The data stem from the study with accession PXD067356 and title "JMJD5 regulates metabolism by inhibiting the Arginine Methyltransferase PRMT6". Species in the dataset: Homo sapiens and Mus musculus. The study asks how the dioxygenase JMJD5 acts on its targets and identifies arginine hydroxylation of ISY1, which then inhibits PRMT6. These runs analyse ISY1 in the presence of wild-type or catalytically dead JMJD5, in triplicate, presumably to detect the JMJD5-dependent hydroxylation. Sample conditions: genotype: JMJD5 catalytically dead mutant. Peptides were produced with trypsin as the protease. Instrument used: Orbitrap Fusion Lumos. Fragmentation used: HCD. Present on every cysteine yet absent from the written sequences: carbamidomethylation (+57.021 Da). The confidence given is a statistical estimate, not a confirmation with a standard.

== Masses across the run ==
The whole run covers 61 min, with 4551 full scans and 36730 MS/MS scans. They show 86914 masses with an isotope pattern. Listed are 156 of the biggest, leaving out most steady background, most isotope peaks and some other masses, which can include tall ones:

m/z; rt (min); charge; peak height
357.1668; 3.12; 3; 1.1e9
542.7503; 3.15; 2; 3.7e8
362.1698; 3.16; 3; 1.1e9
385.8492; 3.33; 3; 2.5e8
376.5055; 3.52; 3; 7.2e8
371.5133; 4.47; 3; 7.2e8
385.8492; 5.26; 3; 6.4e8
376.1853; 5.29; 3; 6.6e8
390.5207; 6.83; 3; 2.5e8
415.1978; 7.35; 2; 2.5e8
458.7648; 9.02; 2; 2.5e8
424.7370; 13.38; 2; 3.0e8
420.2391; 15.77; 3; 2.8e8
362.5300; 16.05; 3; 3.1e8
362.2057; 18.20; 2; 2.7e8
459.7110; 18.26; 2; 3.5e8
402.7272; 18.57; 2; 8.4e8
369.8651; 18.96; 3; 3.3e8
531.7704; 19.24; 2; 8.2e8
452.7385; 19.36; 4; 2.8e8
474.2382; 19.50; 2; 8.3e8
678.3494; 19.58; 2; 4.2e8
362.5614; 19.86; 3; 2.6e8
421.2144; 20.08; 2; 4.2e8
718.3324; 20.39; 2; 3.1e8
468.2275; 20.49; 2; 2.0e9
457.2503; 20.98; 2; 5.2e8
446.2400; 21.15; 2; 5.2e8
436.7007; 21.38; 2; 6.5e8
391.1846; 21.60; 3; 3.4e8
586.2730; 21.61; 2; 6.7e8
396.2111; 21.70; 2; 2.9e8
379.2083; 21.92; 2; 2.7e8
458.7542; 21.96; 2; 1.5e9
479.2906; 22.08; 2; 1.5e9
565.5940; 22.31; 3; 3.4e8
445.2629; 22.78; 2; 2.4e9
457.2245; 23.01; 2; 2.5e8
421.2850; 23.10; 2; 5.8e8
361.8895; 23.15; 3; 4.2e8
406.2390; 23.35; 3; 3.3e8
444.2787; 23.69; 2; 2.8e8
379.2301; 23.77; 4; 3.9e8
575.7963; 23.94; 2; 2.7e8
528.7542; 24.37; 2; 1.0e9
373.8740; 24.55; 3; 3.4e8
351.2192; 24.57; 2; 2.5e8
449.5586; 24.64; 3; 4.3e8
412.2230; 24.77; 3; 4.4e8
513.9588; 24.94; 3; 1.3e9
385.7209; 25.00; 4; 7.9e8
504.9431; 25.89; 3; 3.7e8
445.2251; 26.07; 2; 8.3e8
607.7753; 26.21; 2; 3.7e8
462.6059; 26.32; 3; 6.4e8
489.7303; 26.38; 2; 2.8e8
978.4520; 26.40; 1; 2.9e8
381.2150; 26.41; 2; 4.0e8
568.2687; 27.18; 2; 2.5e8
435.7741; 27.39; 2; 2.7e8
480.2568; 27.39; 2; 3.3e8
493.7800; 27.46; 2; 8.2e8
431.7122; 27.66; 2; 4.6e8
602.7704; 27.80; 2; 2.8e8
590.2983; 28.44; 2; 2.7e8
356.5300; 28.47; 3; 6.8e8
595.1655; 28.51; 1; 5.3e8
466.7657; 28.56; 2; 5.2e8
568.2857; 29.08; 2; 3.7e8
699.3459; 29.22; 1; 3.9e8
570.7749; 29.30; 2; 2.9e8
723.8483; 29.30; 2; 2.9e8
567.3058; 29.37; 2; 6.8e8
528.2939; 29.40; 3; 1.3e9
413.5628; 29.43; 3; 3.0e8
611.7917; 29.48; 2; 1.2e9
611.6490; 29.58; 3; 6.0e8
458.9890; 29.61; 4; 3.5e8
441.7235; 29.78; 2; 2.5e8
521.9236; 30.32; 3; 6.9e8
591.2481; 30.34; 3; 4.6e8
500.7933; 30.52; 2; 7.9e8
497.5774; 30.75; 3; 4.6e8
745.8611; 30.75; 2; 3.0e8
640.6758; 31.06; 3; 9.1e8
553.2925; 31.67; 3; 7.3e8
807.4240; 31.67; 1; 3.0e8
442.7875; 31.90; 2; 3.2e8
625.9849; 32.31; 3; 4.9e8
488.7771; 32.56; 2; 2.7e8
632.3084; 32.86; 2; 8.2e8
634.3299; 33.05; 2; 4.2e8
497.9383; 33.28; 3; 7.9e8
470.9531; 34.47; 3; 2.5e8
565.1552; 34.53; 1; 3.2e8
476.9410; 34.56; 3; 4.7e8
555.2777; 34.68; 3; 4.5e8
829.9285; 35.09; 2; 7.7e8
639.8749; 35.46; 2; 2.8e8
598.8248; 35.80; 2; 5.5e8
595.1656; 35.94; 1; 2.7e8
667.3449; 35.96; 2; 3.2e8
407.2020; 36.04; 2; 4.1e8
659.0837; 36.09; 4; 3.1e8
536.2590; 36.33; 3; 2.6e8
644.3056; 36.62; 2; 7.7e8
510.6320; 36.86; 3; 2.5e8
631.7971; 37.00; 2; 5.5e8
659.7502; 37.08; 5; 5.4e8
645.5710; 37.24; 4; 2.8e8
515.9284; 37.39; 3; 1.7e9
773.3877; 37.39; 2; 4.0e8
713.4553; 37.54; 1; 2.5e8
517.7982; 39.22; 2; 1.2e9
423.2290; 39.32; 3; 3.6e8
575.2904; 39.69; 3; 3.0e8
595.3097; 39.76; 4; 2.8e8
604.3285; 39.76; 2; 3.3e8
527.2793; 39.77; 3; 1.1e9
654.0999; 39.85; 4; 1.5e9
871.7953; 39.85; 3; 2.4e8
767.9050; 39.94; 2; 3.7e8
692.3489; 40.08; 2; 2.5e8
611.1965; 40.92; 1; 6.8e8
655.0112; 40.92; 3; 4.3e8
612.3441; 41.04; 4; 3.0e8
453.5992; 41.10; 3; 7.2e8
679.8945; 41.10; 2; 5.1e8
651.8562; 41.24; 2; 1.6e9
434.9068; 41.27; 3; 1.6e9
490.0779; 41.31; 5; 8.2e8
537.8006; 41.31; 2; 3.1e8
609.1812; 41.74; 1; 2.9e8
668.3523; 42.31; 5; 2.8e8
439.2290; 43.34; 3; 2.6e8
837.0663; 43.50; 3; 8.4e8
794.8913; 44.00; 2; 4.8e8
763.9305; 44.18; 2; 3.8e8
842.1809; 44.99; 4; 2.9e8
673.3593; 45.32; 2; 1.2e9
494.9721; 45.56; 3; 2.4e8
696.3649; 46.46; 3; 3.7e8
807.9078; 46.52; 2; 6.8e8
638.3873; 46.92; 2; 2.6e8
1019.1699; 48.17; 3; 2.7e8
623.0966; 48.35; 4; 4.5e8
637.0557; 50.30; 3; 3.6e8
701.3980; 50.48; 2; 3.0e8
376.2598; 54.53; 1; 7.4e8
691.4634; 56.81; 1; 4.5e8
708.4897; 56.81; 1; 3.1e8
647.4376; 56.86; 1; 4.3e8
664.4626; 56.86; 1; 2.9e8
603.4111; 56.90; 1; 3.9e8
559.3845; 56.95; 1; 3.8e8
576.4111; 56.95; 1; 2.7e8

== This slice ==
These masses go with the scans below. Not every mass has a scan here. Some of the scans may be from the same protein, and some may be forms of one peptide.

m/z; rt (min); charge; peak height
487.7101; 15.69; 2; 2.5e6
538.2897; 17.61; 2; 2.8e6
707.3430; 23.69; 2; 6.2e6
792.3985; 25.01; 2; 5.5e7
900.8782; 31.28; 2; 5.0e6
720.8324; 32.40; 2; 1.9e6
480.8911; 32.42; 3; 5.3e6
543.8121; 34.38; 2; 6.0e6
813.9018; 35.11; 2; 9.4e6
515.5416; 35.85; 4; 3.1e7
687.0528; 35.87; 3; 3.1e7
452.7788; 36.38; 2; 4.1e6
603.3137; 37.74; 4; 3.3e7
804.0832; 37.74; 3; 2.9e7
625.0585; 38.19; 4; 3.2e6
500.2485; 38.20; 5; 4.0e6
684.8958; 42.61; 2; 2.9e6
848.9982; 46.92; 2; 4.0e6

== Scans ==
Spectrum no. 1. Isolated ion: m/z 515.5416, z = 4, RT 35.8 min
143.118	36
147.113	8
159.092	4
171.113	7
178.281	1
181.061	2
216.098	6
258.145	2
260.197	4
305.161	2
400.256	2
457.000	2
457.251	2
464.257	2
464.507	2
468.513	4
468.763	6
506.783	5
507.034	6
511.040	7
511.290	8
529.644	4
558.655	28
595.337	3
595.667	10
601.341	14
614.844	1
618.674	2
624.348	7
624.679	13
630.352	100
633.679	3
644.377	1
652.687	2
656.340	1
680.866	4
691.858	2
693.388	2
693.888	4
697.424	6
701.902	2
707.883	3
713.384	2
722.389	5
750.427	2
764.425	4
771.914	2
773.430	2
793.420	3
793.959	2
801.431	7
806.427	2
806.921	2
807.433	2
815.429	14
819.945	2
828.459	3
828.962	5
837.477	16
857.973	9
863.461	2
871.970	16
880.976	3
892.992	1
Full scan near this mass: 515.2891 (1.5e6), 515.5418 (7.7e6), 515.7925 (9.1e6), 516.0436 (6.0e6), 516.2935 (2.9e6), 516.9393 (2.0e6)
Ion assignments: y1 (147.11), y2 (260.20), y5 (644.38), y11^2+ (701.90), y13^2+ (793.96), y13^3+ (529.64), y14^2+ (837.48), y14^3+ (558.66), y15^3+ (601.34), y16^3+ (630.35), b2 (171.11), b3 (258.15), y11-NH3^2+ (693.39), y14-NH3^2+ (828.96), y15-NH3^2+ (892.99), a2 (143.12), p-H2O^4+ (511.04), p-NH3^4+ (511.29), internal-SQ (216.10), W immonium (159.09)
Top candidate: GLSQSALPYRRSVPTWLK
Reliability: firm
Protein: Small ribosomal subunit protein uS15 (RPS13, P62277)

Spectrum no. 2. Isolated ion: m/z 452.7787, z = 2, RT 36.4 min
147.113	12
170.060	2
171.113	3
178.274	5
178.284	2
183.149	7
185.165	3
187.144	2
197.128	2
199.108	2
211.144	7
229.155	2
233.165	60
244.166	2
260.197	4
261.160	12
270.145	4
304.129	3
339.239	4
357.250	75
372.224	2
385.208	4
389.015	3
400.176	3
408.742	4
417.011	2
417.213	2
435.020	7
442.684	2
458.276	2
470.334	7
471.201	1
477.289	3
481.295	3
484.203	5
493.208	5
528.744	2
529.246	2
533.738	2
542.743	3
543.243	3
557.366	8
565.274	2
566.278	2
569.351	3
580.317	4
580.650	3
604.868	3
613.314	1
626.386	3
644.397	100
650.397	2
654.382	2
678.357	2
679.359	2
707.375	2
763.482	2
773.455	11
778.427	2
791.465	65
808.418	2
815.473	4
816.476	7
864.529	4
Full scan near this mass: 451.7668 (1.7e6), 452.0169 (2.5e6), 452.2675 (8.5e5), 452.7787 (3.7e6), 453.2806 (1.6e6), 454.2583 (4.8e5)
Ion assignments: y1 (147.11), y2 (260.20), y3 (357.25), y4 (470.33), y5 (557.37), y6 (644.40), y7 (791.47), b2 (261.16), y3-H2O (339.24), y6-H2O (626.39), y7-H2O (773.46), b4-H2O (417.21), a2 (233.17), internal-LP-CO (183.15), internal-LP (211.14), internal-SSLP (385.21)
Top candidate: IFSSLPLK
Reliability: firm
Protein: Retroelement silencing factor 1 (RESF1, Q9HCM1)

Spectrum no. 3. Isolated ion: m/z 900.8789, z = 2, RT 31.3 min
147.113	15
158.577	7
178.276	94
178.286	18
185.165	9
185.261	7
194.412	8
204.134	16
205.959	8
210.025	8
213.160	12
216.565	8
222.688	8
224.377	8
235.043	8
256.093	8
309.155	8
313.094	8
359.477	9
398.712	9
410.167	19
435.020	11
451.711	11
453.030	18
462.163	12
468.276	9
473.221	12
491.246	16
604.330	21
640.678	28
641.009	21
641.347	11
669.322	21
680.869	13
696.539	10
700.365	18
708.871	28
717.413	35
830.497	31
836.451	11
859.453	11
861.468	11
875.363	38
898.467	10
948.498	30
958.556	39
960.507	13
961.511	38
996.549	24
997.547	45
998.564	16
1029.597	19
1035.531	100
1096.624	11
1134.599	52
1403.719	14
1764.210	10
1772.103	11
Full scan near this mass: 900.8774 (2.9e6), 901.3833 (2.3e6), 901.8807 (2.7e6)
Ion assignments: no ion series assigned
Top candidate: unassigned

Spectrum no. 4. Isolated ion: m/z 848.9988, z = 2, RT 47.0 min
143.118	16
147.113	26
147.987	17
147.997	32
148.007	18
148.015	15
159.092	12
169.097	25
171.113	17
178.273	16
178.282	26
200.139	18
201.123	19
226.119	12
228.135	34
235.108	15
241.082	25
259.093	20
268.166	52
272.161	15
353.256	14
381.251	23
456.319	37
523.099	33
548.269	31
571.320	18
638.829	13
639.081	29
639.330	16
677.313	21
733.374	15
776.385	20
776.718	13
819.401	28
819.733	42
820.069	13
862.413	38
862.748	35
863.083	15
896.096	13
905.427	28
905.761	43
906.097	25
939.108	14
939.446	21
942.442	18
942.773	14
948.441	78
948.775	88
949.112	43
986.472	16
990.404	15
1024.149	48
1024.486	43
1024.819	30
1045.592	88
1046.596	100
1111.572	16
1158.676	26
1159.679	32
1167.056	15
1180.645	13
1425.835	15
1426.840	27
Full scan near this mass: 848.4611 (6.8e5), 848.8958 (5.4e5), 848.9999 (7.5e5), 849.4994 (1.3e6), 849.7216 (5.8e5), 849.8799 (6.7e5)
Ion assignments: y1 (147.11), y4 (456.32), y9 (1045.59), y10 (1158.68), y13 (1425.84), b2 (171.11), b3 (272.16), a2 (143.12), y9 13C (1046.60), y10 13C (1159.68)
Top candidate: GITPAVLPETVYPVIK
Reliability: good
Protein: Retroelement silencing factor 1 (RESF1, Q9HCM1)

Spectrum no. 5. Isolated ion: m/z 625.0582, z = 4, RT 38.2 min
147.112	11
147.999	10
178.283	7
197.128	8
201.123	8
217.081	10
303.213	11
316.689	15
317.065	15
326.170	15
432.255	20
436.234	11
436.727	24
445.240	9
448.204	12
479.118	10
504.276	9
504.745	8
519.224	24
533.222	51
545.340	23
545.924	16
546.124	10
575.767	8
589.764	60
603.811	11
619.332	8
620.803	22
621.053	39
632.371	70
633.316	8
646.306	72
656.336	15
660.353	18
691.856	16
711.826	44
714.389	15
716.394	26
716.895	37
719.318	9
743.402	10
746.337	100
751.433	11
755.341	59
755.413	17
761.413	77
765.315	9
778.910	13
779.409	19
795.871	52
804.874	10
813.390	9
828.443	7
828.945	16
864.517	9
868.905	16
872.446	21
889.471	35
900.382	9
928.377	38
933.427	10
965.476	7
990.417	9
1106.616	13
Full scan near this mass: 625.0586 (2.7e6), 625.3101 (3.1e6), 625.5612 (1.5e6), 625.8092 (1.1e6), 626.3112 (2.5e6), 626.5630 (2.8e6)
Ion assignments: y1 (147.11), y2 (303.21), y3 (432.26), y4 (545.34), y5 (632.37), y5^2+ (316.69), y6 (761.41), y7 (889.47), y7^2+ (445.24), y10^2+ (603.81), y11^2+ (660.35), y12^2+ (716.90), b6 (765.32), b7 (928.38), b8^2+ (533.22), b9^2+ (589.76), b10^2+ (646.31), b11^2+ (711.83), b12^2+ (755.34), b13^2+ (804.87), b14^2+ (868.91), b15^2+ (933.43), y6-H2O (743.40), y7-NH3 (872.45), y7-H2O^2+ (436.23), y7-NH3^2+ (436.73), b12-H2O^2+ (746.34), b13-H2O^2+ (795.87), a7 (900.38), p-NH3^4+ (620.80), internal-SL (201.12), internal-ES (217.08), p-NH3^4+ 13C (621.05)
Top candidate: YERDSNYHLLMSVQESLERK
Reliability: firm
Protein: Glutamate dehydrogenase 1, mitochondrial (GLUD1, P00367)

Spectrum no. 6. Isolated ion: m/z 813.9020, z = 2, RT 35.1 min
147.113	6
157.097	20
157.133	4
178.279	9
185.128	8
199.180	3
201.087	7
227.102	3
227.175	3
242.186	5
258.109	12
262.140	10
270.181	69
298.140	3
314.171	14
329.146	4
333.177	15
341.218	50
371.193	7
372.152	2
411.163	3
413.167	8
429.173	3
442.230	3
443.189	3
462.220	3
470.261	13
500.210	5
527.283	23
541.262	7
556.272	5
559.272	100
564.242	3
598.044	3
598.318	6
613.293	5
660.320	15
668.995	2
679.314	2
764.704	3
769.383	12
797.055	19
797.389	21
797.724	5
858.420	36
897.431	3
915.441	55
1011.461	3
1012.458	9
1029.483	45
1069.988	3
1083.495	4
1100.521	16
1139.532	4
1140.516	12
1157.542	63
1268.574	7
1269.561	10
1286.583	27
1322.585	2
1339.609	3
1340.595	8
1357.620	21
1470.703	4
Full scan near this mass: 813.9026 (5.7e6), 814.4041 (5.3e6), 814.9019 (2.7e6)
Ion assignments: y1 (147.11), y2 (262.14), y3 (333.18), y4 (462.22), y5 (559.27), y6 (660.32), y8 (858.42), y9 (915.44), y10 (1029.48), y11 (1100.52), y12 (1157.54), y13 (1286.58), y14 (1357.62), y14^2+ (679.31), y15 (1470.70), b1 (157.10), b2 (270.18), b3 (341.22), b4 (470.26), b5 (527.28), b6 (598.32), b8 (769.38), y5-H2O (541.26), y9-H2O (897.43), y10-NH3 (1012.46), y11-NH3 (1083.50), y12-H2O (1139.53), y12-NH3 (1140.52), y13-H2O (1268.57), y13-NH3 (1269.56), y14-H2O (1339.61), y14-NH3 (1340.60), a2 (242.19), internal-IA-CO (157.13), internal-IA (185.13), internal-AE (201.09), internal-PE (227.10), internal-AEG (258.11), internal-PEA (298.14), internal-IAE (314.17), internal-AEGA (329.15), internal-IAEG (371.19), internal-EGAN (372.15), internal-PEAD (413.17)
Top candidate: [+43.0058]-IIAEGANGPTTPEADK
Reliability: good
Protein: Glutamate dehydrogenase 1, mitochondrial (GLUD1, P00367) (or a close relative)

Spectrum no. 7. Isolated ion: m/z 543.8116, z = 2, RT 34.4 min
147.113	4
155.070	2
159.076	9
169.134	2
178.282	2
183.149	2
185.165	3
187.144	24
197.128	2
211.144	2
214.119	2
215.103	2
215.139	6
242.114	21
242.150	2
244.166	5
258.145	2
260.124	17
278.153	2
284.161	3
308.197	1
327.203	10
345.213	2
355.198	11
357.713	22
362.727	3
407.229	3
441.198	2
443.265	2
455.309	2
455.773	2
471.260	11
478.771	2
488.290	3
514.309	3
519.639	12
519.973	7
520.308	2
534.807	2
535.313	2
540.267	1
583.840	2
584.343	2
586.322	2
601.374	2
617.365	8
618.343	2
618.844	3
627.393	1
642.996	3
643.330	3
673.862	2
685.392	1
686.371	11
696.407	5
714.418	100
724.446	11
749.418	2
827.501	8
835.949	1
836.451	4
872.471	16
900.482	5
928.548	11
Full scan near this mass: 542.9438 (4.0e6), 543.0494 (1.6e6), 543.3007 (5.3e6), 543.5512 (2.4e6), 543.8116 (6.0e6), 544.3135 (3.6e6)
Ion assignments: y1 (147.11), y2 (244.17), y3 (407.23), y4 (520.31), y5 (617.37), y6 (714.42), y6^2+ (357.71), y7 (827.50), y8 (928.55), b2 (159.08), b3 (260.12), y8-H2O^2+ (455.77), b3-H2O (242.11), b4-H2O (355.20), p-H2O^2+ (534.81), internal-LP-CO (183.15), internal-TL-CO (187.14), internal-TL-H2O (197.13), internal-LP (211.14), internal-TL (215.14), internal-LPP (308.20), internal-PPLY (471.26)
Top candidate: SATLPPLYPK
Reliability: firm
Protein: Retroelement silencing factor 1 (RESF1, Q9HCM1)
Another precursor seems to contribute: SAVLQEARVFNETPINPRK (4+), giving b3 (258.15), y4 (514.31), y5 (627.39), y6 (724.45)

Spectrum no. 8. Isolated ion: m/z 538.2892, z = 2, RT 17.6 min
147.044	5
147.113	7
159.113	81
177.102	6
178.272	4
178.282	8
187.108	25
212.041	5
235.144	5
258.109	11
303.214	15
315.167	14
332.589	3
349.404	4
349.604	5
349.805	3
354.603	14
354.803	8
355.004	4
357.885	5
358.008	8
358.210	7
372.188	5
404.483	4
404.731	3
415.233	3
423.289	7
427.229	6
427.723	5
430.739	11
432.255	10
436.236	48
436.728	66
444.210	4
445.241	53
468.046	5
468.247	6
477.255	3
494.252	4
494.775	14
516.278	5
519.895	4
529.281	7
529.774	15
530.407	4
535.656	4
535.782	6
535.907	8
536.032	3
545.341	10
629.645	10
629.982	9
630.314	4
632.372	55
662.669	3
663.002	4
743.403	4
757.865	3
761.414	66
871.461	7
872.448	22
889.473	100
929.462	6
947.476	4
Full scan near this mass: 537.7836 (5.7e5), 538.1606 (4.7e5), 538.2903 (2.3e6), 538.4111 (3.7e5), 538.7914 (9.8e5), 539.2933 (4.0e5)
Compared with scan 5, this peptide measures about 1421.64 Da lighter. Recurring here: that scan's y1, y2, y3, y4, y5, y6, y7 and y7^2+.
Ion assignments: y1 (147.11), y2 (303.21), y3 (432.26), y4 (545.34), y5 (632.37), y6 (761.41), y7 (889.47), y7^2+ (445.24), y8^2+ (494.78), b2 (187.11), b3 (315.17), b4 (444.21), b8 (929.46), y3-NH3 (415.23), y6-H2O (743.40), y7-H2O (871.46), y7-NH3 (872.45), y7-H2O^2+ (436.24), y7-NH3^2+ (436.73), a2 (159.11), p-H2O^2+ (529.28), p-NH3^2+ (529.77), internal-QE (258.11)
Top candidate: SVQESLERK
Reliability: firm
Protein: Glutamate dehydrogenase 1, mitochondrial (GLUD1, P00367) (or a close relative)

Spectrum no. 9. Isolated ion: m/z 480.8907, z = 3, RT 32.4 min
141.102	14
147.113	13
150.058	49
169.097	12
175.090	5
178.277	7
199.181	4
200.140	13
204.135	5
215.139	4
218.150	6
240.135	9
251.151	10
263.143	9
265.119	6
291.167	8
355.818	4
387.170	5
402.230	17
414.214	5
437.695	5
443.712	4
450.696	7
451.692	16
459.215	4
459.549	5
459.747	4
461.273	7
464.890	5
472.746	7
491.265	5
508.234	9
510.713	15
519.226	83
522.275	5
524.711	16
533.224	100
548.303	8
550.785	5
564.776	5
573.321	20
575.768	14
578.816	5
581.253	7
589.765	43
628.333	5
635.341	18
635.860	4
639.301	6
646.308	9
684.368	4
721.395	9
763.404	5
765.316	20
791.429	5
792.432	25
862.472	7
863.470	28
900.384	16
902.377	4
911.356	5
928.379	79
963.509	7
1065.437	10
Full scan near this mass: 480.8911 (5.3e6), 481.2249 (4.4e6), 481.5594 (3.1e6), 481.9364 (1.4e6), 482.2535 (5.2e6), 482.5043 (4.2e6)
Relative to scan 5, this peptide measures about 1056.55 Da lighter. Recurring here: scan 5's b6, b7, b8^2+, b9^2+ and b10^2+.
Ion assignments: y1 (150.06), y2 (263.14), y10^2+ (639.30), b6 (765.32), b7 (928.38), b8 (1065.44), b8^2+ (533.22), b9^2+ (589.77), b10^2+ (646.31), b7-NH3 (911.36), b8-NH3^2+ (524.71), b9-NH3^2+ (581.25), a2 (265.12), a7 (900.38), internal-HL (251.15), internal-YHL (414.21)
Top candidate: YERDSNYHLLM
Reliability: firm
Protein: Glutamate dehydrogenase 1, mitochondrial (GLUD1, P00367)

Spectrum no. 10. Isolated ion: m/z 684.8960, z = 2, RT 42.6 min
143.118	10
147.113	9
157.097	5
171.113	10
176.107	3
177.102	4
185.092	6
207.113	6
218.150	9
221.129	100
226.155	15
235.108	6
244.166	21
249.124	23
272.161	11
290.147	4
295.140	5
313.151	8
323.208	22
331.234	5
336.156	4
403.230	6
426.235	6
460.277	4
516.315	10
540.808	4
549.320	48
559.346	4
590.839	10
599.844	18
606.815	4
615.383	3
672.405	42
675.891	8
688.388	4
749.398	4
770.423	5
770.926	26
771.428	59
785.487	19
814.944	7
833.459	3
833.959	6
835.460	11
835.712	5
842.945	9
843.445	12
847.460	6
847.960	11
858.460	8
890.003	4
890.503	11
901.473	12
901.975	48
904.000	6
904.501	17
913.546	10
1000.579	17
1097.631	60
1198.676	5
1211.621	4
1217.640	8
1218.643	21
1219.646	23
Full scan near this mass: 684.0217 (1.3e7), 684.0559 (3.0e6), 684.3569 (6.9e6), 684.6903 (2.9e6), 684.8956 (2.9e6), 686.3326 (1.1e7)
Ion assignments: y2 (290.15), y3 (403.23), y4 (516.32), y5 (615.38), y6 (672.41), y7 (785.49), y8 (913.55), y9 (1000.58), y10 (1097.63), y10^2+ (549.32), y11 (1198.68), y11^2+ (599.84), b2 (171.11), b3 (272.16), y10-NH3^2+ (540.81), y11-H2O^2+ (590.84), b9-H2O (835.46), a2 (143.12), a3 (244.17), p-H2O^2+ (675.89), internal-PSQ-H2O (295.14), internal-PSQ (313.15), internal-PSQI (426.24)
Top candidate: GLTPSQIGVILRD
Reliability: firm
Protein: Small ribosomal subunit protein uS15 (RPS13, P62277)

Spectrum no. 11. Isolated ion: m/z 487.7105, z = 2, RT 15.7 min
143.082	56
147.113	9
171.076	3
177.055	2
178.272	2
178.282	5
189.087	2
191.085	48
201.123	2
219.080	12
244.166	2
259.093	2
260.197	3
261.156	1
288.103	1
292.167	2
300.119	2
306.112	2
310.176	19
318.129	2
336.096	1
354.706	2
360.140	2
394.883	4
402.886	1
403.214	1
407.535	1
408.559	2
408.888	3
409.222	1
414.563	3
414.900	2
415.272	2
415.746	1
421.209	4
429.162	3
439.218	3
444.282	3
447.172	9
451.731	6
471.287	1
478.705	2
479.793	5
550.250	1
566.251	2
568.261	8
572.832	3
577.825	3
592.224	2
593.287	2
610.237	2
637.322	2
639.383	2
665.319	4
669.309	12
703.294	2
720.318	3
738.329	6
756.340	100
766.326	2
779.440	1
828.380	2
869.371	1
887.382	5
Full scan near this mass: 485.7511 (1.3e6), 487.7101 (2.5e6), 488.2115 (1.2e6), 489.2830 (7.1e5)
Ion assignments: y1 (147.11), y2 (310.18), y3 (439.22), y4 (568.26), y5 (669.31), y6 (756.34), y7 (887.38), b2 (219.08), b3 (306.11), y2-H2O (292.17), y3-H2O (421.21), y4-H2O (550.25), y6-H2O (738.33), y7-H2O (869.37), b3-H2O (288.10), a2 (191.09), p-H2O^2+ (478.71), internal-ST-H2O (171.08), internal-ST (189.09), internal-EE (259.09), internal-STE-H2O (300.12), internal-STE (318.13), internal-TEE (360.14), internal-STEE (447.17)
Top candidate: SMSTEEYK
Reliability: firm
Protein: Retroelement silencing factor 1 (RESF1, Q9HCM1)

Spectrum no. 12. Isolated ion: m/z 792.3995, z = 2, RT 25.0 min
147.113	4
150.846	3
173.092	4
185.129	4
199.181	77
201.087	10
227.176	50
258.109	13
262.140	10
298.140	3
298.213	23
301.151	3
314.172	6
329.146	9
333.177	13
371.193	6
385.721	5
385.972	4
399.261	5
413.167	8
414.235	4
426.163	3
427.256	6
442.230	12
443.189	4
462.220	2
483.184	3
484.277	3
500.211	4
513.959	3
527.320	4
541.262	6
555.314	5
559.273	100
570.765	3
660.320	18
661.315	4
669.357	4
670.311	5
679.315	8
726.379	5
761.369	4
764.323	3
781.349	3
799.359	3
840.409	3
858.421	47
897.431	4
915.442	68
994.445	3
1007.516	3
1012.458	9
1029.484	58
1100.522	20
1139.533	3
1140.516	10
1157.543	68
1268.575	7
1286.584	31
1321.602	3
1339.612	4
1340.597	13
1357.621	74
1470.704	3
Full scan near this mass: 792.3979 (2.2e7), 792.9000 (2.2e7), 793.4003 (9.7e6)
Against scan 6, this peptide measures about 43.01 Da lighter. Shared peaks include scan 6's y9, y10, y11, y12, y13, y14, y14^2+ and y15. Moved by the same mass: that scan's b2 to 227.18, b3 to 298.21, b4 to 427.26, b5 to 484.28, b6 to 555.31.
Ion assignments: y1 (147.11), y2 (262.14), y3 (333.18), y4 (462.22), y5 (559.27), y6 (660.32), y7 (761.37), y8 (858.42), y9 (915.44), y10 (1029.48), y11 (1100.52), y12 (1157.54), y13 (1286.58), y14 (1357.62), y14^2+ (679.32), y15 (1470.70), b2 (227.18), b3 (298.21), b4 (427.26), b5 (484.28), b6 (555.31), b7 (669.36), b8 (726.38), y5-H2O (541.26), y8-H2O (840.41), y9-H2O (897.43), y10-NH3 (1012.46), y12-H2O (1139.53), y12-NH3 (1140.52), y12-NH3^2+ (570.77), y13-H2O (1268.58), y14-H2O (1339.61), y14-NH3 (1340.60), y14-H2O^2+ (670.31), b11-H2O (1007.52), a2 (199.18), a4 (399.26), a6 (527.32), internal-AE-CO (173.09), internal-IA (185.13), internal-AE (201.09), internal-AEG (258.11), internal-PEA (298.14), internal-IAE (314.17), internal-AEGA (329.15), internal-IAEG (371.19), internal-PEAD (413.17)
Top candidate: IIAEGANGPTTPEADK
Reliability: firm
Protein: Glutamate dehydrogenase 1, mitochondrial (GLUD1, P00367) (or a close relative)

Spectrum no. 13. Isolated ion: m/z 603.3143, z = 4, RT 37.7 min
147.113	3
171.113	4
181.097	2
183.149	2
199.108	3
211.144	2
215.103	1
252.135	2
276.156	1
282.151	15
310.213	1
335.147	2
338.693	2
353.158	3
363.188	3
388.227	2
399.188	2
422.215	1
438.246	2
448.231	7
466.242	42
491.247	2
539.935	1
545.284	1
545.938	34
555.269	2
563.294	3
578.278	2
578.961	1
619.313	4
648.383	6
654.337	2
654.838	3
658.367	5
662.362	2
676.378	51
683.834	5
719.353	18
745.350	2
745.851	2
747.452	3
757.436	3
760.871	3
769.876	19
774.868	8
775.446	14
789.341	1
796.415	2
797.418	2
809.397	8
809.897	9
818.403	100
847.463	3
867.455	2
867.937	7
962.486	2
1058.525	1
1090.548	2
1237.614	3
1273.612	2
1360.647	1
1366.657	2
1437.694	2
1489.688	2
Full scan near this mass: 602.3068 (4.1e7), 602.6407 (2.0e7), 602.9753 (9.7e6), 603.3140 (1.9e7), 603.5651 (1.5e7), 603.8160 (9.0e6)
Ion assignments: y1 (147.11), y2 (276.16), y3 (363.19), y5 (491.25), y6 (578.28), y8 (847.46), y9 (962.49), y10 (1090.55), y11 (1237.61), y11^2+ (619.31), y12 (1366.66), y12^2+ (683.83), y13 (1437.69), y13^2+ (719.35), y14^2+ (769.88), y15^2+ (818.40), y15^3+ (545.94), y16^2+ (867.94), y16^3+ (578.96), b4 (353.16), b5 (466.24), b6 (563.29), b6^2+ (282.15), b7 (676.38), b7^2+ (338.69), b8 (775.45), b8^2+ (388.23), y14-H2O^2+ (760.87), y15-H2O^2+ (809.40), y15-NH3^2+ (809.90), b4-H2O (335.15), b5-H2O (448.23), b6-H2O (545.28), b7-H2O (658.37), b8-H2O (757.44), a5 (438.25), a7 (648.38), a8 (747.45), internal-PT-CO (171.11), internal-PT-H2O (181.10), internal-IP-CO (183.15), internal-PT (199.11), internal-IP (211.14), internal-PIV (310.21), internal-PTAE (399.19)
Top candidate: HGGTIPIVPTAEFQDRISGASEK
Reliability: firm
Protein: Glutamate dehydrogenase 1, mitochondrial (GLUD1, P00367)

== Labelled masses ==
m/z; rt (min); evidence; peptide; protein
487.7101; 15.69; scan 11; SMSTEEYK; RESF1
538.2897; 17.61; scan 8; SVQESLERK; GLUD1 (or a close relative)
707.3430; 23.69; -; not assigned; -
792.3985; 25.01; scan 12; IIAEGANGPTTPEADK; GLUD1 (or a close relative)
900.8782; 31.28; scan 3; not assigned; -
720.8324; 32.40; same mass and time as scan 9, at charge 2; YERDSNYHLLM; GLUD1
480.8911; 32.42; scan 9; YERDSNYHLLM; GLUD1
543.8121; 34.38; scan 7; SATLPPLYPK; RESF1
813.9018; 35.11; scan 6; [+43.0058]-IIAEGANGPTTPEADK; GLUD1 (or a close relative)
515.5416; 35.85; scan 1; GLSQSALPYRRSVPTWLK; RPS13
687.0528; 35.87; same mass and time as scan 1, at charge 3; GLSQSALPYRRSVPTWLK; RPS13
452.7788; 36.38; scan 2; IFSSLPLK; RESF1
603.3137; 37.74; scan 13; HGGTIPIVPTAEFQDRISGASEK; GLUD1
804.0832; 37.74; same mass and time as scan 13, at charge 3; HGGTIPIVPTAEFQDRISGASEK; GLUD1
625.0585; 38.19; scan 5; YERDSNYHLLMSVQESLERK; GLUD1
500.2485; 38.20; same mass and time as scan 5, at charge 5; YERDSNYHLLMSVQESLERK; GLUD1
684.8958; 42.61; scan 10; GLTPSQIGVILRD; RPS13
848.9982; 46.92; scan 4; GITPAVLPETVYPVIK; RESF1

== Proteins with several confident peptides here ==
- Scans 1 and 10: 2 peptides of Small ribosomal subunit protein uS15 (RPS13, P62277). These scans cover residues 10-27 and 44-56 of its 151 residues.
- Scans 2, 4, 7 and 11: 4 peptides of Retroelement silencing factor 1 (RESF1, Q9HCM1). These scans cover residues 9-18, 567-574, 778-793 and 912-919 of its 1747 residues.
- Scans 5, 6, 8, 9, 12 and 13: 5 peptides of Glutamate dehydrogenase 1, mitochondrial (GLUD1, P00367). These scans cover residues 400-415, 458-477 and 481-503 of its 558 residues. 2 of the peptides could also come from a close relative.